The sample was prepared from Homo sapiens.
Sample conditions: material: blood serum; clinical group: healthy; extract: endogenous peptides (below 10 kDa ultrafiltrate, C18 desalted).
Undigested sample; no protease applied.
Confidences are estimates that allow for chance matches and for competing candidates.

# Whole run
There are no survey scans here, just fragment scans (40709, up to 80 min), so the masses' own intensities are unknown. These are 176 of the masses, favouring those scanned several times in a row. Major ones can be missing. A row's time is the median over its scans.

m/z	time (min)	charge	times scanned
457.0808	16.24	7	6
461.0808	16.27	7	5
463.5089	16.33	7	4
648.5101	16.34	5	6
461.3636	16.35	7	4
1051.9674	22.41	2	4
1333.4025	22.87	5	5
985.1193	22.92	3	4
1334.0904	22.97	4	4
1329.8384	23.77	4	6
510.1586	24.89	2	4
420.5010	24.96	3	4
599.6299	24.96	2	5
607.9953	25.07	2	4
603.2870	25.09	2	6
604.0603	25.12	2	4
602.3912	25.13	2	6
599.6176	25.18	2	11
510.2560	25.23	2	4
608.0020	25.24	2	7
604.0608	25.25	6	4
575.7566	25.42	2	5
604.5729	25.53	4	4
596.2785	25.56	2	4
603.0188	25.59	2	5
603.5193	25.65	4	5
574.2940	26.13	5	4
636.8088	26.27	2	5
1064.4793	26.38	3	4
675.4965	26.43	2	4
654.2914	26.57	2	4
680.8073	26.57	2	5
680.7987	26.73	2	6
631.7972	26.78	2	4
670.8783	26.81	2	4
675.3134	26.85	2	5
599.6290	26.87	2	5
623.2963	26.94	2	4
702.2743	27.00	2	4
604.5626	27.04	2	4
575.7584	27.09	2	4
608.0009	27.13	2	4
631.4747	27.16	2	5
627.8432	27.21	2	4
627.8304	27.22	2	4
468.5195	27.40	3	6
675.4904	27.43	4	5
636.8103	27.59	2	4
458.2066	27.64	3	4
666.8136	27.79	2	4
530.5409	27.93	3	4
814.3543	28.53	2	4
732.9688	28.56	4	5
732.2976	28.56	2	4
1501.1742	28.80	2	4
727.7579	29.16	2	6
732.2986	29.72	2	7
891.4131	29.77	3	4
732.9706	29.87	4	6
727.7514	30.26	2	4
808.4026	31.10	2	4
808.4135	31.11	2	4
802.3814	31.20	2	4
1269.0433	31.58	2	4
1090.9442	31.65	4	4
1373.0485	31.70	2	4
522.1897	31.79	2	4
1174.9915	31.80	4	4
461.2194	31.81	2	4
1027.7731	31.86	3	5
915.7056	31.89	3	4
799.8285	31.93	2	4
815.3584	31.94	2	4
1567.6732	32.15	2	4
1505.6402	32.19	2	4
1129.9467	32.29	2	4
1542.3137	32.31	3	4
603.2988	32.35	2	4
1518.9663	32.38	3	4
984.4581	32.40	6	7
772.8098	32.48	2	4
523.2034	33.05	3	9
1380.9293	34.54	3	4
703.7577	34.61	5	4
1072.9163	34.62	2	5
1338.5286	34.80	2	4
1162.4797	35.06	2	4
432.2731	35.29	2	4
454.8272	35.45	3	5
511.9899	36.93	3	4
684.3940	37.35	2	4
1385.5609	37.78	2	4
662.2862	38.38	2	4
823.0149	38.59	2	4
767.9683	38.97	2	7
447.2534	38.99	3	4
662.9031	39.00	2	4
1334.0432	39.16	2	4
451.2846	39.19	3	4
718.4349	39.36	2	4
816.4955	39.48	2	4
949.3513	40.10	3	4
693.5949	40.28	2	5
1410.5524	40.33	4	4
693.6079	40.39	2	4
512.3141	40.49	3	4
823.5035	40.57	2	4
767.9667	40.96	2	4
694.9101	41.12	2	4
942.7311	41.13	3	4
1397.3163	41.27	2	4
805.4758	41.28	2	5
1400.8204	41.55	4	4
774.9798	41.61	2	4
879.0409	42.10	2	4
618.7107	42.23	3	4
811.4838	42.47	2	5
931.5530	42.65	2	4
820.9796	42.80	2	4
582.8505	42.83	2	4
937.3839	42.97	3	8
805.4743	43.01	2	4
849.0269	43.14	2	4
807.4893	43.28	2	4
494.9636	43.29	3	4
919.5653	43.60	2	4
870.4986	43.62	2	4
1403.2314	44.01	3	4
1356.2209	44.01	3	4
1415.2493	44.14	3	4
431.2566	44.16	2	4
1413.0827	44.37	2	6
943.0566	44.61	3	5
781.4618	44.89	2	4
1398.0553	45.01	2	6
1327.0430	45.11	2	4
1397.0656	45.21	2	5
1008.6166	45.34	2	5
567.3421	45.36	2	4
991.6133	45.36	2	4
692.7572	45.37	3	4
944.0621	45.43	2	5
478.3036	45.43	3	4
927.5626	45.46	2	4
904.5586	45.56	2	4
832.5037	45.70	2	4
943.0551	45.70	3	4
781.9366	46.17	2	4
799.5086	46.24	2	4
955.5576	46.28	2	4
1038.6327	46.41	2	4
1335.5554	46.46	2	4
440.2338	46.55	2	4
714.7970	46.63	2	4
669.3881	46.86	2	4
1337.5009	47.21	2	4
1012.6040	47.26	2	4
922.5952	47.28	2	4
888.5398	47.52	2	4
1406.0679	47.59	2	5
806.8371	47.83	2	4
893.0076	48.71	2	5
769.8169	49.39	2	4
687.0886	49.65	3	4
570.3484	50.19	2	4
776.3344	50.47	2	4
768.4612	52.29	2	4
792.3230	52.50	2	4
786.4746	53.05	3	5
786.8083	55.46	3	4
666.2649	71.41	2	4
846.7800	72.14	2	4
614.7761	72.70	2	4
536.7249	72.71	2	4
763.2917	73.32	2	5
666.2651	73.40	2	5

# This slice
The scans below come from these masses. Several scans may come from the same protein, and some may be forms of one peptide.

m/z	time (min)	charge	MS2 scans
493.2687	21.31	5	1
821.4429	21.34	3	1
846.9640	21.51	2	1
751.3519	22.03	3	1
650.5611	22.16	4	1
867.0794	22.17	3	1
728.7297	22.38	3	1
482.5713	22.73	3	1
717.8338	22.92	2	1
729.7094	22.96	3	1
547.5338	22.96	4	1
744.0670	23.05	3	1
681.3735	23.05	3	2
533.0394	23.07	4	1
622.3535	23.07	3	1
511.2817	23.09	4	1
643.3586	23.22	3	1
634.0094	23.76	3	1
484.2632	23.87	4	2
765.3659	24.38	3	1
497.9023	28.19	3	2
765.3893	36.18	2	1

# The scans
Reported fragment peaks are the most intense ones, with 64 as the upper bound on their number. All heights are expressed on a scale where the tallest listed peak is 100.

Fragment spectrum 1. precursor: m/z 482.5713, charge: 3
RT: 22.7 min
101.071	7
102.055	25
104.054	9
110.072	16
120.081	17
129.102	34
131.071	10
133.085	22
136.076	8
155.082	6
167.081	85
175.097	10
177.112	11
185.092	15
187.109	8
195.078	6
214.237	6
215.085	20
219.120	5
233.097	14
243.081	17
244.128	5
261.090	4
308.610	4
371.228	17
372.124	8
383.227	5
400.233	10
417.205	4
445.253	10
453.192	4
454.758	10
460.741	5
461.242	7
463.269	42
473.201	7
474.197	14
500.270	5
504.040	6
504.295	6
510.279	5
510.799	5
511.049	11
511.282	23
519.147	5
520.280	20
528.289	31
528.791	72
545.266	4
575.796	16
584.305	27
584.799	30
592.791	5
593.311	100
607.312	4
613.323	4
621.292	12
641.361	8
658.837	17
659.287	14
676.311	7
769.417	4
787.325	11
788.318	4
ID: EMEMRQLQRGPA
Conf.: near certain
Other candidates: nothing close
Source protein: Carboxypeptidase N catalytic chain (CPN1, P15169)
Peak identities:
101.071: Imm-Q
102.055: a1
104.054: Imm-M
155.082: int(GP)
187.109: y2
233.097: a2
243.081: b2-H2O
244.128: y3
261.090: b2
372.124: b3-H2O
400.233: y4
454.758: y8-NH3²⁺
463.269: y8²⁺
520.280: y9-NH3²⁺
528.289: y5
528.791: y9²⁺
584.305: y10-H2O²⁺
584.799: y10-NH3²⁺
592.791: b9-H2O²⁺
593.311: y10²⁺
621.292: b10-H2O²⁺
641.361: y6
658.837: y11²⁺
769.417: y7
787.325: b6-H2O
788.318: b6-NH3

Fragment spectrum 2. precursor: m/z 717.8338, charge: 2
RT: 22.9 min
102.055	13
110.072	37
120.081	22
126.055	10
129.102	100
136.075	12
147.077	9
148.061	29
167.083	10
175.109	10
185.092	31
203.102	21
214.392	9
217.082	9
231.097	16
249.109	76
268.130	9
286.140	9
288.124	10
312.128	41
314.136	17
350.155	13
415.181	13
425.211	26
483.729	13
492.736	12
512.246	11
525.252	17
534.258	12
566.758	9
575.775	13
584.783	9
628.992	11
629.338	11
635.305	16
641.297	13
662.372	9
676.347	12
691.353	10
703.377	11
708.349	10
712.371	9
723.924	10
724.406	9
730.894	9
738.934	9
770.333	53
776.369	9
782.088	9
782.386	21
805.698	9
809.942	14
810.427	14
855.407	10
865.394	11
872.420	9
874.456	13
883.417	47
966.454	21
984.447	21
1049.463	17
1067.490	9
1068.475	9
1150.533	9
ID: SSHISEELTTTTE
Conf.: near certain
Other candidates: nothing close
Source protein: Beta-parvin (PARVB, Q9HBI1)
Peak identities:
102.055: Imm-E
110.072: Imm-H
147.077: a2
148.061: y1
175.109: int(TT-CO)
185.092: int(TT-H2O)
203.102: int(TT)
217.082: int(SE)
231.097: y2-H2O
249.109: y2
312.128: b3
350.155: y3
425.211: b4
483.729: b9-H2O²⁺
492.736: b9²⁺
512.246: b5
534.258: b10-H2O²⁺
584.783: b11-H2O²⁺
635.305: b12-H2O²⁺
641.297: b6
770.333: b7
776.369: y7-H2O
883.417: b8
966.454: b9-H2O
1067.490: b10-H2O

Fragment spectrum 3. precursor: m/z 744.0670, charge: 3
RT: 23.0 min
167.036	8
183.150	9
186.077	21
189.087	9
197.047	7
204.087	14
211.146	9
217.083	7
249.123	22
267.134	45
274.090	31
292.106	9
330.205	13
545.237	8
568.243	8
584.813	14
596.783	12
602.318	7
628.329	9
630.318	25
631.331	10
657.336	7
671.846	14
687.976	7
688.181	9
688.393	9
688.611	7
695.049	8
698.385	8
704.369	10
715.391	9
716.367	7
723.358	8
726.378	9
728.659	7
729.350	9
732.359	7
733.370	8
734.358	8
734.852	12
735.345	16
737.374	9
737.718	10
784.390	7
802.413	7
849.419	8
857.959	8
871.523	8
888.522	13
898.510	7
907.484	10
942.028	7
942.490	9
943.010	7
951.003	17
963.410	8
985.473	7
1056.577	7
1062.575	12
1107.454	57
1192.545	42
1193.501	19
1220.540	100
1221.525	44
ID: TSNHQKISSGKSSPFKVSPLT
Conf.: very likely
Other candidates: nothing close
Source protein: Caveolae-associated protein 2 (CAVIN2, O95810)
Peak identities:
189.087: b2
330.205: y3
568.243: b5
584.813: b11²⁺
628.329: b12²⁺
671.846: b13²⁺
849.419: b16-NH3²⁺
857.959: b16²⁺
888.522: y8
907.484: b17²⁺
942.490: b18-NH3²⁺
951.003: b18²⁺
1056.577: y20-NH3²⁺
1062.575: y10

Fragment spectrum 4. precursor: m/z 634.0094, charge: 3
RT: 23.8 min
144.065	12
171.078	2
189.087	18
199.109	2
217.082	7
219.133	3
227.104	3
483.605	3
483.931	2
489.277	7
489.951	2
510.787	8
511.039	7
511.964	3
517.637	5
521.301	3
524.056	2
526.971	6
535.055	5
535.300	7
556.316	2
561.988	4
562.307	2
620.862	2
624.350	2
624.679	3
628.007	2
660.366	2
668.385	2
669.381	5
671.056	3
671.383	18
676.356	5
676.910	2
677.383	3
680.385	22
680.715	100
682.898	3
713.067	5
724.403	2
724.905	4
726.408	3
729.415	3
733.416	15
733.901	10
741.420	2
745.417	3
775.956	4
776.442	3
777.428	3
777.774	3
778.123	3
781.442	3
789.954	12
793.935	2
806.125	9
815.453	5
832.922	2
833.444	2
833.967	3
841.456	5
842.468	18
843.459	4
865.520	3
ID: DTPELQRIKKTQDQIS
Conf.: very likely
Other candidates: nothing close
Source protein: LIM and SH3 domain protein 1 (LASP1, Q14847)
Peak identities:
189.087: a2
217.082: b2
219.133: y2
628.007: precursor-H2O³⁺
729.415: y12²⁺
777.428: b13²⁺
793.935: y13²⁺
832.922: b14-NH3²⁺
833.967: y14-NH3²⁺
841.456: b14²⁺
842.468: y14²⁺

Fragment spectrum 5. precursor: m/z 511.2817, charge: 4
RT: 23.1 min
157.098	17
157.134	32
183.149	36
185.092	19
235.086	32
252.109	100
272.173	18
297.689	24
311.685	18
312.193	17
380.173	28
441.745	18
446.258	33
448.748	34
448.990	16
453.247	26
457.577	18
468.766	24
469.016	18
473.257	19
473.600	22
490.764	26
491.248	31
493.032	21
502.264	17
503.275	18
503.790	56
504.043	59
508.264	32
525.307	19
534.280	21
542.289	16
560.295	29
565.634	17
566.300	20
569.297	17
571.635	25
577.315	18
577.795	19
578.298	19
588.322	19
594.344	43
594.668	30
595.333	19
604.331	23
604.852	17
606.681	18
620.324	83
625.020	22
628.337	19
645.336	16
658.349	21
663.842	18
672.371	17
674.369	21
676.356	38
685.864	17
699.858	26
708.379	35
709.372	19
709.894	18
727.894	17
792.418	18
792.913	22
Relative to scan 3, the neutral mass is about 188.08 Da lighter. Shifted by that mass, divided by the ion's charge: scan 3's b11²⁺ to 490.764 (b9²⁺ here), b12²⁺ to 534.280 (b10²⁺ here), b13²⁺ to 577.795 (b11²⁺ here).
ID: NHQKISSGKSSPFKVSPLT
Conf.: near certain
Other candidates: nothing close
Source protein: Caveolae-associated protein 2 (CAVIN2, O95810)
Peak identities:
235.086: b2-NH3
252.109: b2
312.193: y3-H2O
380.173: b3
490.764: b9²⁺
508.264: b4
534.280: b10²⁺
569.297: b11-NH3²⁺
571.635: b16³⁺
577.795: b11²⁺
578.298: b11²⁺+i
604.331: b5-NH3
699.858: b13²⁺
708.379: b6

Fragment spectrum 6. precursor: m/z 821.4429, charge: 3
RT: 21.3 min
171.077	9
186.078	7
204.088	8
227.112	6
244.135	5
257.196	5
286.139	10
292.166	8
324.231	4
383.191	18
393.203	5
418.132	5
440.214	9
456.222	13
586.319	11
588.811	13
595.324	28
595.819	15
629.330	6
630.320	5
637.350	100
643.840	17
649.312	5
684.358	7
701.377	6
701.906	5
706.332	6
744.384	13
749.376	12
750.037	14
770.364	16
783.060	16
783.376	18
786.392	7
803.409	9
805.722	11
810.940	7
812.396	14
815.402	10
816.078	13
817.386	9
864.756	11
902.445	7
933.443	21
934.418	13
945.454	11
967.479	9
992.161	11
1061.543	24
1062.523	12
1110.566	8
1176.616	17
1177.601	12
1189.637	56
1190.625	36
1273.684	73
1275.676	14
ID: SRPDSNIYKKPPIYKQRESVG
Conf.: very likely
Other candidates: nothing close
Source protein: Dematin (DMTN, Q08495)
Peak identities:
227.112: b2-NH3
257.196: int(KK)
292.166: int(YK)
456.222: b4
586.319: b10-H2O²⁺
588.811: y10²⁺
595.324: b10²⁺
637.350: y11²⁺
643.840: b11²⁺
770.364: b7
933.443: b8
1061.543: b9
1176.616: y10
1189.637: b10
1273.684: y11

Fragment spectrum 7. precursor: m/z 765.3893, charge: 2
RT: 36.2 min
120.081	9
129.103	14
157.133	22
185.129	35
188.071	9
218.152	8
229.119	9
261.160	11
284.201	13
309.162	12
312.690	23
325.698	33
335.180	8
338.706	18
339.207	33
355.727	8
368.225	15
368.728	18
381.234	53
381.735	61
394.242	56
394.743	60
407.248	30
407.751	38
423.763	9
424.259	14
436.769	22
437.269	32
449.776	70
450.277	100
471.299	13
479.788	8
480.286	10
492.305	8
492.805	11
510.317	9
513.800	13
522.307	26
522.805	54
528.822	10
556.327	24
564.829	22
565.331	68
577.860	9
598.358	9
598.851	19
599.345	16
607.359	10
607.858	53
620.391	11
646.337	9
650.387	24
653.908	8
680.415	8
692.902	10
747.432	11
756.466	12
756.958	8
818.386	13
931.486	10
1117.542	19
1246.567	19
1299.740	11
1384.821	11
ID: ALVEGEIAEEAAEKA
Conf.: very likely
Other candidates: nothing close
Source protein: Caveolae-associated protein 2 (CAVIN2, O95810)
Peak identities:
157.133: a2
185.129: b2
218.152: y2
284.201: b3
818.386: y8
931.486: y9
1117.542: y11
1246.567: y12

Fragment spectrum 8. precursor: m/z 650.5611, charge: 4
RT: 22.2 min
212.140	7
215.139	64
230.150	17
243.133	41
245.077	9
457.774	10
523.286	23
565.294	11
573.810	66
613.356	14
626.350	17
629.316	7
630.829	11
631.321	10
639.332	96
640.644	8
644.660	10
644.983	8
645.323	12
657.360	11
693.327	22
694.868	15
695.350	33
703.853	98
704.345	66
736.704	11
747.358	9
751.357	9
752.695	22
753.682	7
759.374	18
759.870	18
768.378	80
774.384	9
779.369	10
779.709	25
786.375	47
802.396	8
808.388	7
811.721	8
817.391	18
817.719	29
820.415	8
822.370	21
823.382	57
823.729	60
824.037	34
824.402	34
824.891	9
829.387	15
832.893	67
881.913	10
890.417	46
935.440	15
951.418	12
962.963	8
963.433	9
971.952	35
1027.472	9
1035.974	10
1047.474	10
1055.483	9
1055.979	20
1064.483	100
ID: IETKGQYDEEEMTMQQAKRRQ
Conf.: near certain
Other candidates: nothing close
Source protein: Desmoglein-3 (DSG3, P32926)
Peak identities:
212.140: int(TK-H2O)
215.139: a2
230.150: int(TK)
243.133: b2
245.077: int(DE)
457.774: y7²⁺
523.286: y8²⁺
565.294: y9-NH3²⁺
573.810: y9²⁺
630.829: y10-NH3²⁺
639.332: y10²⁺
657.360: b6
695.350: y11-NH3²⁺
703.853: y11²⁺
752.695: y18³⁺
759.374: y12-H2O²⁺
759.870: y12-NH3²⁺
768.378: y12²⁺
786.375: y19³⁺
802.396: b7-H2O
820.415: b7
829.387: y20³⁺
832.893: y13²⁺
881.913: y14-NH3²⁺
890.417: y14²⁺
935.440: b8
963.433: y15-NH3²⁺
971.952: y15²⁺
1027.472: y16-NH3²⁺
1035.974: y16²⁺
1047.474: b9-NH3
1055.483: y17-H2O²⁺
1055.979: y17-NH3²⁺
1064.483: b9

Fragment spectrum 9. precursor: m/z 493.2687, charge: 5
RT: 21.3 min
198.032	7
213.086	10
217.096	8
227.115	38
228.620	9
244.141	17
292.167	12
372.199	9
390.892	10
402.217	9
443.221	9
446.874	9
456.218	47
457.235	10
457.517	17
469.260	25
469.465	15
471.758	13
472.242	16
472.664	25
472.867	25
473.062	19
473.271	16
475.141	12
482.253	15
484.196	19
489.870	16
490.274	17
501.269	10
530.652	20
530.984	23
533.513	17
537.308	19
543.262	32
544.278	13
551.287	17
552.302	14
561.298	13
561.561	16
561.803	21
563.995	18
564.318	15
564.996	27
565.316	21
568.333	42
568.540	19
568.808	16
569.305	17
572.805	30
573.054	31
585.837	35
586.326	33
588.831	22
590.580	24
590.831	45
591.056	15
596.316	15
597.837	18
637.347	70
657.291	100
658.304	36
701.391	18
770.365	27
Same neutral mass as scan 6, at another charge and at about the same time. Recurring here: that scan's b4, b7 and y11²⁺.
ID: SRPDSNIYKKPPIYKQRESVG
Conf.: very likely
Other candidates: nothing close
Source protein: Dematin (DMTN, Q08495)
Peak identities:
227.115: b2-NH3
244.141: b2
402.217: y7²⁺
456.218: b4
489.870: precursor-NH3⁵⁺
543.262: b5
564.996: y14³⁺
586.326: b10-H2O²⁺
588.831: y10²⁺
637.347: y11²⁺
657.291: b6
658.304: y6-NH3
701.391: y12²⁺
770.365: b7

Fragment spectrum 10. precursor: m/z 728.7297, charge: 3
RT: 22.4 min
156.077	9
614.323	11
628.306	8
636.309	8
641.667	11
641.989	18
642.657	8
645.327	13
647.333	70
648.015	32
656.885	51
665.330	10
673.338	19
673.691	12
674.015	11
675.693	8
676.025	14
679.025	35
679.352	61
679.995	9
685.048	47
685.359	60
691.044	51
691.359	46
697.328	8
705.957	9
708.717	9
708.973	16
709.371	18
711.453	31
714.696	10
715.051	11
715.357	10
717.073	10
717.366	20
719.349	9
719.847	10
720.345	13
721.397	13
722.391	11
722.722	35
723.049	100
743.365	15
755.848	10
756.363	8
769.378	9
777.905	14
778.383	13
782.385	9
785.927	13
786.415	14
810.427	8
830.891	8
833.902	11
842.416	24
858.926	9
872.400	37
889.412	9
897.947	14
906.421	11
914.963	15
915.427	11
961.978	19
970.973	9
ID: KAREEEEQRRIEEQKLL
Conf.: very likely
Other candidates: nothing close
Source protein: Nexilin (NEXN, Q0ZGT2)
Peak identities:
614.323: b5
656.885: y10²⁺
721.397: y11²⁺
722.722: precursor-H2O³⁺
723.049: precursor-NH3³⁺
743.365: b6
769.378: b12-NH3²⁺
777.905: b12²⁺
785.927: y12²⁺
833.902: b13-NH3²⁺
842.416: b13²⁺
872.400: b7
897.947: b14-NH3²⁺
914.963: y14²⁺
961.978: b15-NH3²⁺

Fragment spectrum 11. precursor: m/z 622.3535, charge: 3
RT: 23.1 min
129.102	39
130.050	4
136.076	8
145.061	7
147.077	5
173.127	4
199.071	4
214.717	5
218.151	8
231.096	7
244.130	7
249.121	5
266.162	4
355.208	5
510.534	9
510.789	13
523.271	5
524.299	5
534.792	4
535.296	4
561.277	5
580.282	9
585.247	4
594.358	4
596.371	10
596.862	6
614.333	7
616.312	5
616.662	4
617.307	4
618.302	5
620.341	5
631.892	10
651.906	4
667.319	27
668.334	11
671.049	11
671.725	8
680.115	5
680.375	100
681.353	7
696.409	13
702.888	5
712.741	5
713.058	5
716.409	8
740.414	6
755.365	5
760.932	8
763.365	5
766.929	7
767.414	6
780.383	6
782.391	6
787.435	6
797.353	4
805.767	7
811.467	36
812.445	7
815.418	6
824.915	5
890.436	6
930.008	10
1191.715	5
ID: SGVTEEAPLKLSKAVHKA
Conf.: very likely
Other candidates: nothing close
Source protein: Alpha-1-antitrypsin (SERPINA1, P01009)
Peak identities:
145.061: b2
218.151: y2
244.130: b3
355.208: y3
585.247: b6-H2O
596.371: y11²⁺
631.892: y12²⁺
696.409: y13²⁺
760.932: y14²⁺
811.467: y15²⁺

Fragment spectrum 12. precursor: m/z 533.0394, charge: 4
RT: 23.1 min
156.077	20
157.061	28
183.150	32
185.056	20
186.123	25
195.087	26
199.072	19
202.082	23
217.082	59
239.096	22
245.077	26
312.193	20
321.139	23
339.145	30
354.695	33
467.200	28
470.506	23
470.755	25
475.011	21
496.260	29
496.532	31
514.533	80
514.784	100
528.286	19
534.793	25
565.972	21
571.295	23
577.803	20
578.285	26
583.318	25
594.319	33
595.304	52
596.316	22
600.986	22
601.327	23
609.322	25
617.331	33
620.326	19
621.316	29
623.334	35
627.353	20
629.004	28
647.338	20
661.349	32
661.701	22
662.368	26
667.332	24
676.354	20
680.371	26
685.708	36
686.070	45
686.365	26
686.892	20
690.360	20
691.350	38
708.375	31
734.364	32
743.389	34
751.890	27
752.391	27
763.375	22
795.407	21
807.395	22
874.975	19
Relative to scan 5, this peptide measures about 87.03 Da heavier. Moved by the same mass, divided by the ion's charge: that scan's b2 to 339.145 (b3 here), b3 to 467.200 (b4 here), b4 to 595.304 (b5 here), b6 to 795.407 (b7 here), b10²⁺ to 577.803 (b11²⁺ here).
ID: SNHQKISSGKSSPFKVSPLT
Conf.: very likely
Other candidates: nothing close
Source protein: Caveolae-associated protein 2 (CAVIN2, O95810)
Peak identities:
185.056: b2-NH3
202.082: b2
312.193: y3-H2O
339.145: b3
354.695: b6²⁺
467.200: b4
577.803: b11²⁺
595.304: b5
621.316: b12²⁺
690.360: b6-H2O
691.350: b6-NH3
708.375: b6
734.364: b14-H2O²⁺
743.389: b14²⁺
795.407: b7

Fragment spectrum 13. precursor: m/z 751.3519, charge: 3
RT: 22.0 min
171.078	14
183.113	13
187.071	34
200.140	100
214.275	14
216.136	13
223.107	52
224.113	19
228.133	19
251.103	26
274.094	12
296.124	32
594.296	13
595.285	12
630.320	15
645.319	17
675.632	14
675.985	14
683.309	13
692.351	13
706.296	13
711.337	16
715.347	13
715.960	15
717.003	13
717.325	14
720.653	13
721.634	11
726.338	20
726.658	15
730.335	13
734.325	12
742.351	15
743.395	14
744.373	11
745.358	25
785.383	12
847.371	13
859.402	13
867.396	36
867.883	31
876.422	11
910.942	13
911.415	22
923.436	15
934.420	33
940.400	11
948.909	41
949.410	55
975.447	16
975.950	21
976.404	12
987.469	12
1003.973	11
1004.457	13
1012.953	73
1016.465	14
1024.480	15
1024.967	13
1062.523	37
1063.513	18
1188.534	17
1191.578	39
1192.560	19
ID: NIKYHEEFEKSRMGPSGGEG
Conf.: very likely
Other candidates: nothing close
Source protein: LIM and SH3 domain protein 1 (LASP1, Q14847)
Peak identities:
187.071: y2-H2O
200.140: a2
228.133: b2
734.325: y14²⁺
785.383: b6
847.371: y9
940.400: y17-NH3²⁺
948.909: y17²⁺
949.410: y17²⁺+i
987.469: b17-NH3²⁺
1004.457: y18-NH3²⁺
1012.953: y18²⁺
1024.480: b18²⁺

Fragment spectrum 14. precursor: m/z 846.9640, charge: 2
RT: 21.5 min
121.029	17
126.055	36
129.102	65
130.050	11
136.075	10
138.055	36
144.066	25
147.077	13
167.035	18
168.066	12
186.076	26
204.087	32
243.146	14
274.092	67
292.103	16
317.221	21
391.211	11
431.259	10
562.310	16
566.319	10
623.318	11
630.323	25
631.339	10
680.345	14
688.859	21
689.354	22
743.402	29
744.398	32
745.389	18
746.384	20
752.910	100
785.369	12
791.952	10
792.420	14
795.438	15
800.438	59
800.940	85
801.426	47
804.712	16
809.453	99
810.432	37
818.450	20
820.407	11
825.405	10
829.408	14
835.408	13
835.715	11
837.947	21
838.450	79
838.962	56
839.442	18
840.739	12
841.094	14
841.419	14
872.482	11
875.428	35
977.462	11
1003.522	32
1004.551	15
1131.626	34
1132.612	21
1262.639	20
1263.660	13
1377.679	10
ID: FSRQNIEKKMNKLG
Conf.: near certain
Other candidates: nothing close
Source protein: Caveolae-associated protein 2 (CAVIN2, O95810)
Peak identities:
243.146: int(NK)
317.221: y3
391.211: b3
431.259: y4
562.310: y5
566.319: b9²⁺
623.318: b10-NH3²⁺
680.345: b11-NH3²⁺
688.859: b11²⁺
689.354: b11²⁺+i
744.398: b12-NH3²⁺
746.384: b6
752.910: b12²⁺
800.438: b13-H2O²⁺
800.940: b13-NH3²⁺
809.453: b13²⁺
837.947: precursor-H2O²⁺
838.450: precursor-NH3²⁺
875.428: b7
1003.522: b8
1131.626: b9

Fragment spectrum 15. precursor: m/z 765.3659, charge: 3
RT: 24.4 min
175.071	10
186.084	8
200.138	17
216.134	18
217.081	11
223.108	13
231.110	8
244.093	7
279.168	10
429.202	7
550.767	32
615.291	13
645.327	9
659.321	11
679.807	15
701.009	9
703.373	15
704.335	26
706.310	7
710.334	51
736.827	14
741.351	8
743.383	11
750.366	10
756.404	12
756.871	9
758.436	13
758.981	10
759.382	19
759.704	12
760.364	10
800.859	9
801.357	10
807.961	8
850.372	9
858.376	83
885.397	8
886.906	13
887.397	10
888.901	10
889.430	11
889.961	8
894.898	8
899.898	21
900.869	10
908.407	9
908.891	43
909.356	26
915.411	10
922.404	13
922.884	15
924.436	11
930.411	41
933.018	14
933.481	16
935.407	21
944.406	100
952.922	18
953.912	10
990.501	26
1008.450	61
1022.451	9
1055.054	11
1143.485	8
ID: ARRQMVNEDEENQDTAKIF
Conf.: near certain
Other candidates: nothing close
Source protein: Nexilin (NEXN, Q0ZGT2)
Peak identities:
279.168: y2
550.767: b9²⁺
615.291: b10²⁺
679.807: b11²⁺
736.827: b12²⁺
759.704: precursor-NH3³⁺
800.859: b13²⁺
801.357: b13²⁺+i
858.376: b14²⁺
899.898: b15-H2O²⁺
908.891: b15²⁺
935.407: b16-H2O²⁺
944.406: b16²⁺
1008.450: b17²⁺

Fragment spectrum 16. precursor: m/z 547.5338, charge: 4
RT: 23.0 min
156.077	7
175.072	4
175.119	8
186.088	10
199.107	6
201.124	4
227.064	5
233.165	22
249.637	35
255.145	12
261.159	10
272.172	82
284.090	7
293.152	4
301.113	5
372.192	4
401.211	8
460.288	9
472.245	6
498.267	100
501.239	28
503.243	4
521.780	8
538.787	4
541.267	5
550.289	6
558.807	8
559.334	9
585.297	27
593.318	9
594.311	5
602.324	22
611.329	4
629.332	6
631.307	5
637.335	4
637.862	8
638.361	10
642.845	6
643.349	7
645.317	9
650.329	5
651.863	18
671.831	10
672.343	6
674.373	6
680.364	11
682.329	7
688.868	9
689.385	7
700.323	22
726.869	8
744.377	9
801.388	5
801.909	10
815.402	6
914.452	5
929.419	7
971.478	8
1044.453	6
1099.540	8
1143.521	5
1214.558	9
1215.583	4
ID: FLKAVDTNRASVGQDSPEPR
Conf.: near certain
Other candidates: nothing close
Source protein: Plexin domain-containing protein 2 (PLXDC2, Q6UX71)
Peak identities:
175.119: y1
186.088: int(GQ)
233.165: a2
249.637: y4²⁺
255.145: y2-NH3
261.159: b2
272.172: y2
293.152: y5²⁺
301.113: int(GQD)
401.211: y3
460.288: b4
498.267: y4
550.289: b10-NH3²⁺
558.807: b10²⁺
585.297: y5
593.318: b11-H2O²⁺
602.324: b11²⁺
642.845: b12-H2O²⁺
643.349: b12-NH3²⁺
651.863: b12²⁺
680.364: b13²⁺
682.329: y6-H2O
700.323: y6
801.909: b15²⁺

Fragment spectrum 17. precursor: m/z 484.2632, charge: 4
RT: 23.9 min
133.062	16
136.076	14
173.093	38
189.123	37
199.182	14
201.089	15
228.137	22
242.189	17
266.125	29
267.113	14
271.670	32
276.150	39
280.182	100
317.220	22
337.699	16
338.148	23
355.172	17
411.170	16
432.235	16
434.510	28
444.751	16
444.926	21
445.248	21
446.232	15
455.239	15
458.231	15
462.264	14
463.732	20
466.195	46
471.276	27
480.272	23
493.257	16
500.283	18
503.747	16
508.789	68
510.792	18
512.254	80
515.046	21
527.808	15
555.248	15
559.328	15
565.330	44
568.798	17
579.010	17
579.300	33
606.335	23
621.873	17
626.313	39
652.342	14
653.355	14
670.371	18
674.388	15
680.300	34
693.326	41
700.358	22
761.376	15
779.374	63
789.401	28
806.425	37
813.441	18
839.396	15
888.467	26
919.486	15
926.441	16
ID: KLNWQKLPSNVAREHN
Conf.: near certain
Other candidates: nothing close
Source protein: Inverted formin-2 (INF2, Q27J81)
Peak identities:
133.062: y1
242.189: b2
463.732: y8²⁺
503.747: y9-NH3²⁺
512.254: y9²⁺
568.798: y10²⁺
626.313: y5
653.355: b5-NH3
670.371: b5
926.441: y8

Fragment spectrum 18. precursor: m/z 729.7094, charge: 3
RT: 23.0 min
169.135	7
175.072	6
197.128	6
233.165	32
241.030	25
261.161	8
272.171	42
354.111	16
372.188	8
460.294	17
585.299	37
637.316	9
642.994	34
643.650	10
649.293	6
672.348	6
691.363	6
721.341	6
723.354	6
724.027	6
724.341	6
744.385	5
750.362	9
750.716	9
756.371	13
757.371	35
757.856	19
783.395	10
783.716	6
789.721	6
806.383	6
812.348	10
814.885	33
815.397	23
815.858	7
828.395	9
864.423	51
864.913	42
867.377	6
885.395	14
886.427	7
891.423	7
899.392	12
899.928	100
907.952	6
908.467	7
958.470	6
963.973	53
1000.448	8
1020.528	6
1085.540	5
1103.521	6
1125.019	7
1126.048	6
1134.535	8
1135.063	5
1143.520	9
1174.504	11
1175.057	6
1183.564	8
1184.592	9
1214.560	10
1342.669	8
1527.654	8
Same neutral mass as scan 16, in a different charge state and at about the same time. Recurring here: scan 16's b2, b4, y2 and y5.
ID: FLKAVDTNRASVGQDSPEPR
Conf.: near certain
Other candidates: nothing close
Source protein: Plexin domain-containing protein 2 (PLXDC2, Q6UX71)
Peak identities:
233.165: a2
261.161: b2
272.171: y2
372.188: int(SVGQ)
460.294: b4
585.299: y5
642.994: y18³⁺
724.027: precursor-NH3³⁺
757.371: y14²⁺
806.383: y15-NH3²⁺
814.885: y15²⁺
828.395: y7
864.423: y16²⁺
885.395: y8
891.423: y17-NH3²⁺
899.928: y17²⁺
958.470: b18²⁺
963.973: y18²⁺
1020.528: y19²⁺

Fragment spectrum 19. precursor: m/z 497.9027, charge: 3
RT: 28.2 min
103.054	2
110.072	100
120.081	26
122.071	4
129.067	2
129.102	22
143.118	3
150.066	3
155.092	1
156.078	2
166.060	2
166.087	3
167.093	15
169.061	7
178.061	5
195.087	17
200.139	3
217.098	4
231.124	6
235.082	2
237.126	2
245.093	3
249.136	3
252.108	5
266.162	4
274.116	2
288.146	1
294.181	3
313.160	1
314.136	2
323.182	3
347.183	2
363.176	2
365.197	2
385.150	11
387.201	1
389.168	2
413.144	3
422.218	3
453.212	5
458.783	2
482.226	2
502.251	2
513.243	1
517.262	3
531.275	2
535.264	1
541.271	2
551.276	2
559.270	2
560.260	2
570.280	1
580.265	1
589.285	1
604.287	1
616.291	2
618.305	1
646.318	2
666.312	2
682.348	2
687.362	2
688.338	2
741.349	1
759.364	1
ID: YPRGGGSGGGAGGAGGGVT
Conf.: toss-up
Other candidates: nothing close
Source protein: Transcription factor JunB (JUNB, P17275), if the peptide is right
Peak identities:
531.275: b5
570.280: b6-H2O
580.265: b15²⁺
616.291: y17²⁺
646.318: y9

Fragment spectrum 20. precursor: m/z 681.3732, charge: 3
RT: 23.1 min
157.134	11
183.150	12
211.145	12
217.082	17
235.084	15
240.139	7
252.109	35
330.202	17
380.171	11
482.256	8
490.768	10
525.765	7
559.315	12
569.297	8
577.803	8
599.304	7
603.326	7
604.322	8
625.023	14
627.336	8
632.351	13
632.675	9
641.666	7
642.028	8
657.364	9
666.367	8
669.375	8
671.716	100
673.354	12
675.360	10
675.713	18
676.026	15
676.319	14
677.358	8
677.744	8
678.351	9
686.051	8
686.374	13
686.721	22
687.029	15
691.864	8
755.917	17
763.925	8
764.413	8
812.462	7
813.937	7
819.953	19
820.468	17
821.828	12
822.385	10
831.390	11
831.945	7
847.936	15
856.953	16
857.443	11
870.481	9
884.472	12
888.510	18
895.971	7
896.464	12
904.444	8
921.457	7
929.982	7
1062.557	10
The same neutral mass as scan 5, in a different charge state and at about the same time. The peaks in common include scan 5's b2, b3, b9²⁺ and b11²⁺.
ID: NHQKISSGKSSPFKVSPLT
Conf.: very likely
Other candidates: nothing close
Source protein: Caveolae-associated protein 2 (CAVIN2, O95810)
Peak identities:
235.084: b2-NH3
252.109: b2
330.202: y3
380.171: b3
482.256: b9-NH3²⁺
490.768: b9²⁺
525.765: b10-NH3²⁺
577.803: b11²⁺
603.326: b5-H2O
604.322: b5-NH3
675.360: precursor-H2O³⁺
847.936: b16-H2O²⁺
856.953: b16²⁺
888.510: y8
896.464: b17-H2O²⁺

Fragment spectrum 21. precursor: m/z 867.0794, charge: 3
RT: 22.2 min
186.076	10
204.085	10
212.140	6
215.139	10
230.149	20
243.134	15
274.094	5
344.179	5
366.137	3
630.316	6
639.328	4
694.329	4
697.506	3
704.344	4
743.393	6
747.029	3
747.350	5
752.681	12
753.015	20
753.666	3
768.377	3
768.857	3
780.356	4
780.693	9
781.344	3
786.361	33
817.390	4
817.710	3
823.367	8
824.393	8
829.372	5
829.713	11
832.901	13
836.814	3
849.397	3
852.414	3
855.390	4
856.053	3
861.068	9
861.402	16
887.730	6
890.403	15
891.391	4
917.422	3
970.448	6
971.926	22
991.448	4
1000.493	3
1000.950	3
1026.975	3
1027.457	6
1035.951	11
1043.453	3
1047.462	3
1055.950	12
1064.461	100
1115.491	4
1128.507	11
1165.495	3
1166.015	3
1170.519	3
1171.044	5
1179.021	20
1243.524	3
The same neutral mass as scan 8, at another charge and at about the same time. The peaks in common include scan 8's b2, y10²⁺, y12²⁺, y13²⁺, y14²⁺, y16²⁺, y18³⁺ and y19³⁺.
ID: IETKGQYDEEEMTMQQAKRRQ
Conf.: very likely
Other candidates: nothing close
Source protein: Desmoglein-3 (DSG3, P32926)
Peak identities:
212.140: int(TK-H2O)
215.139: a2
230.149: int(TK)
243.134: b2
344.179: b3
630.316: y10-H2O²⁺
639.328: y10²⁺
752.681: y18³⁺
753.015: y18³⁺+i
768.377: y12²⁺
786.361: y19³⁺
824.393: y13-NH3²⁺
832.901: y13²⁺
861.068: precursor-H2O³⁺
861.402: precursor-NH3³⁺
890.403: y14²⁺
917.422: b8-H2O
971.926: y15²⁺
1026.975: y16-H2O²⁺
1027.457: y16-NH3²⁺
1035.951: y16²⁺
1047.462: b9-NH3
1055.950: y17-NH3²⁺
1064.461: y17²⁺
1128.507: y18²⁺
1170.519: y19-NH3²⁺
1179.021: y19²⁺

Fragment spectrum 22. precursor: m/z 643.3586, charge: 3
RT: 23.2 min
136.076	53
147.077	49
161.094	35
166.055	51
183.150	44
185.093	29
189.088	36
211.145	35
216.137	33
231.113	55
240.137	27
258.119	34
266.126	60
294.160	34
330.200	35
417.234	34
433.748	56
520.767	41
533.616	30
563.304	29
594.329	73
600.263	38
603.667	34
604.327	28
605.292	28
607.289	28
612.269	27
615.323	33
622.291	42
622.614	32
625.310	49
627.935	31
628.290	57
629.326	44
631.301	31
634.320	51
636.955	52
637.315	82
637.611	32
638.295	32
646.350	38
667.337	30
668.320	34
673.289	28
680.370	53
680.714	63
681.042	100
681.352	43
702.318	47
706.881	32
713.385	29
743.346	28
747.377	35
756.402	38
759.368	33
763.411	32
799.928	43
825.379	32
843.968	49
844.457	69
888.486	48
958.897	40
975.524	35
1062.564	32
Against scan 5, this peptide measures about 114.04 Da lighter. Shifted by that mass, divided by the ion's charge: that scan's b3 to 266.126 (b2 here), b6 to 594.329 (b5 here), b9²⁺ to 433.748 (b8²⁺ here), b11²⁺ to 520.767 (b10²⁺ here).
ID: HQKISSGKSSPFKVSPLT
Conf.: very likely
Other candidates: nothing close
Source protein: Caveolae-associated protein 2 (CAVIN2, O95810)
Peak identities:
266.126: b2
330.200: y3
417.234: y4
433.748: b8²⁺
520.767: b10²⁺
594.329: b5
634.320: b12-NH3²⁺
681.352: b6
706.881: b13²⁺
756.402: b14²⁺
799.928: b15²⁺
975.524: y9
1062.564: y10

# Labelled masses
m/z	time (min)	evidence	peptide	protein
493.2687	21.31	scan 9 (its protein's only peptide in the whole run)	SRPDSNIYKKPPIYKQRESVG	DMTN (rests on one peptide)
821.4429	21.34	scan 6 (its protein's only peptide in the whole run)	SRPDSNIYKKPPIYKQRESVG	DMTN (rests on one peptide)
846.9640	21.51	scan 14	FSRQNIEKKMNKLG	CAVIN2
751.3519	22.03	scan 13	NIKYHEEFEKSRMGPSGGEG	LASP1
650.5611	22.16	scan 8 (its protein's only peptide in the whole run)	IETKGQYDEEEMTMQQAKRRQ	DSG3 (rests on one peptide)
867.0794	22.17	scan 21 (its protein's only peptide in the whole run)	IETKGQYDEEEMTMQQAKRRQ	DSG3 (rests on one peptide)
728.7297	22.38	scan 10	KAREEEEQRRIEEQKLL	NEXN
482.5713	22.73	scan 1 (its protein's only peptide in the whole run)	EMEMRQLQRGPA	CPN1 (rests on one peptide)
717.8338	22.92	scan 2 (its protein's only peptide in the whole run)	SSHISEELTTTTE	PARVB (rests on one peptide)
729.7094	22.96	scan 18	FLKAVDTNRASVGQDSPEPR	PLXDC2
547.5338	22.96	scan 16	FLKAVDTNRASVGQDSPEPR	PLXDC2
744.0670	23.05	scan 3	TSNHQKISSGKSSPFKVSPLT	CAVIN2
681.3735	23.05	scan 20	NHQKISSGKSSPFKVSPLT	CAVIN2
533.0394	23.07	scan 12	SNHQKISSGKSSPFKVSPLT	CAVIN2
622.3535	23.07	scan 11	SGVTEEAPLKLSKAVHKA	SERPINA1
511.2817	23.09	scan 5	NHQKISSGKSSPFKVSPLT	CAVIN2
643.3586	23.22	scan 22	HQKISSGKSSPFKVSPLT	CAVIN2
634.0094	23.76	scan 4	DTPELQRIKKTQDQIS	LASP1
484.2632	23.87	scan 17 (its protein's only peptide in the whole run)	KLNWQKLPSNVAREHN	INF2 (rests on one peptide)
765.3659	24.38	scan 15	ARRQMVNEDEENQDTAKIF	NEXN
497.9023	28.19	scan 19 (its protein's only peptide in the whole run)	YPRGGGSGGGAGGAGGGVT (uncertain)	JUNB, if the peptide is right (rests on one peptide)
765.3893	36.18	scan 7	ALVEGEIAEEAAEKA	CAVIN2

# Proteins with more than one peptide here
- Scans 3, 5, 7, 12, 14, 20 and 22: 6 peptides of Caveolae-associated protein 2 (CAVIN2, O95810). These scans cover residues 246-259, 276-296 and 345-359 of its 425 residues.
- Scans 4 and 13: 2 peptides of LIM and SH3 domain protein 1 (LASP1, Q14847). These scans cover residues 103-138 of its 261 residues.
- Scans 10 and 15: 2 peptides of Nexilin (NEXN, Q0ZGT2). These scans cover residues 284-302 and 522-538 of its 675 residues.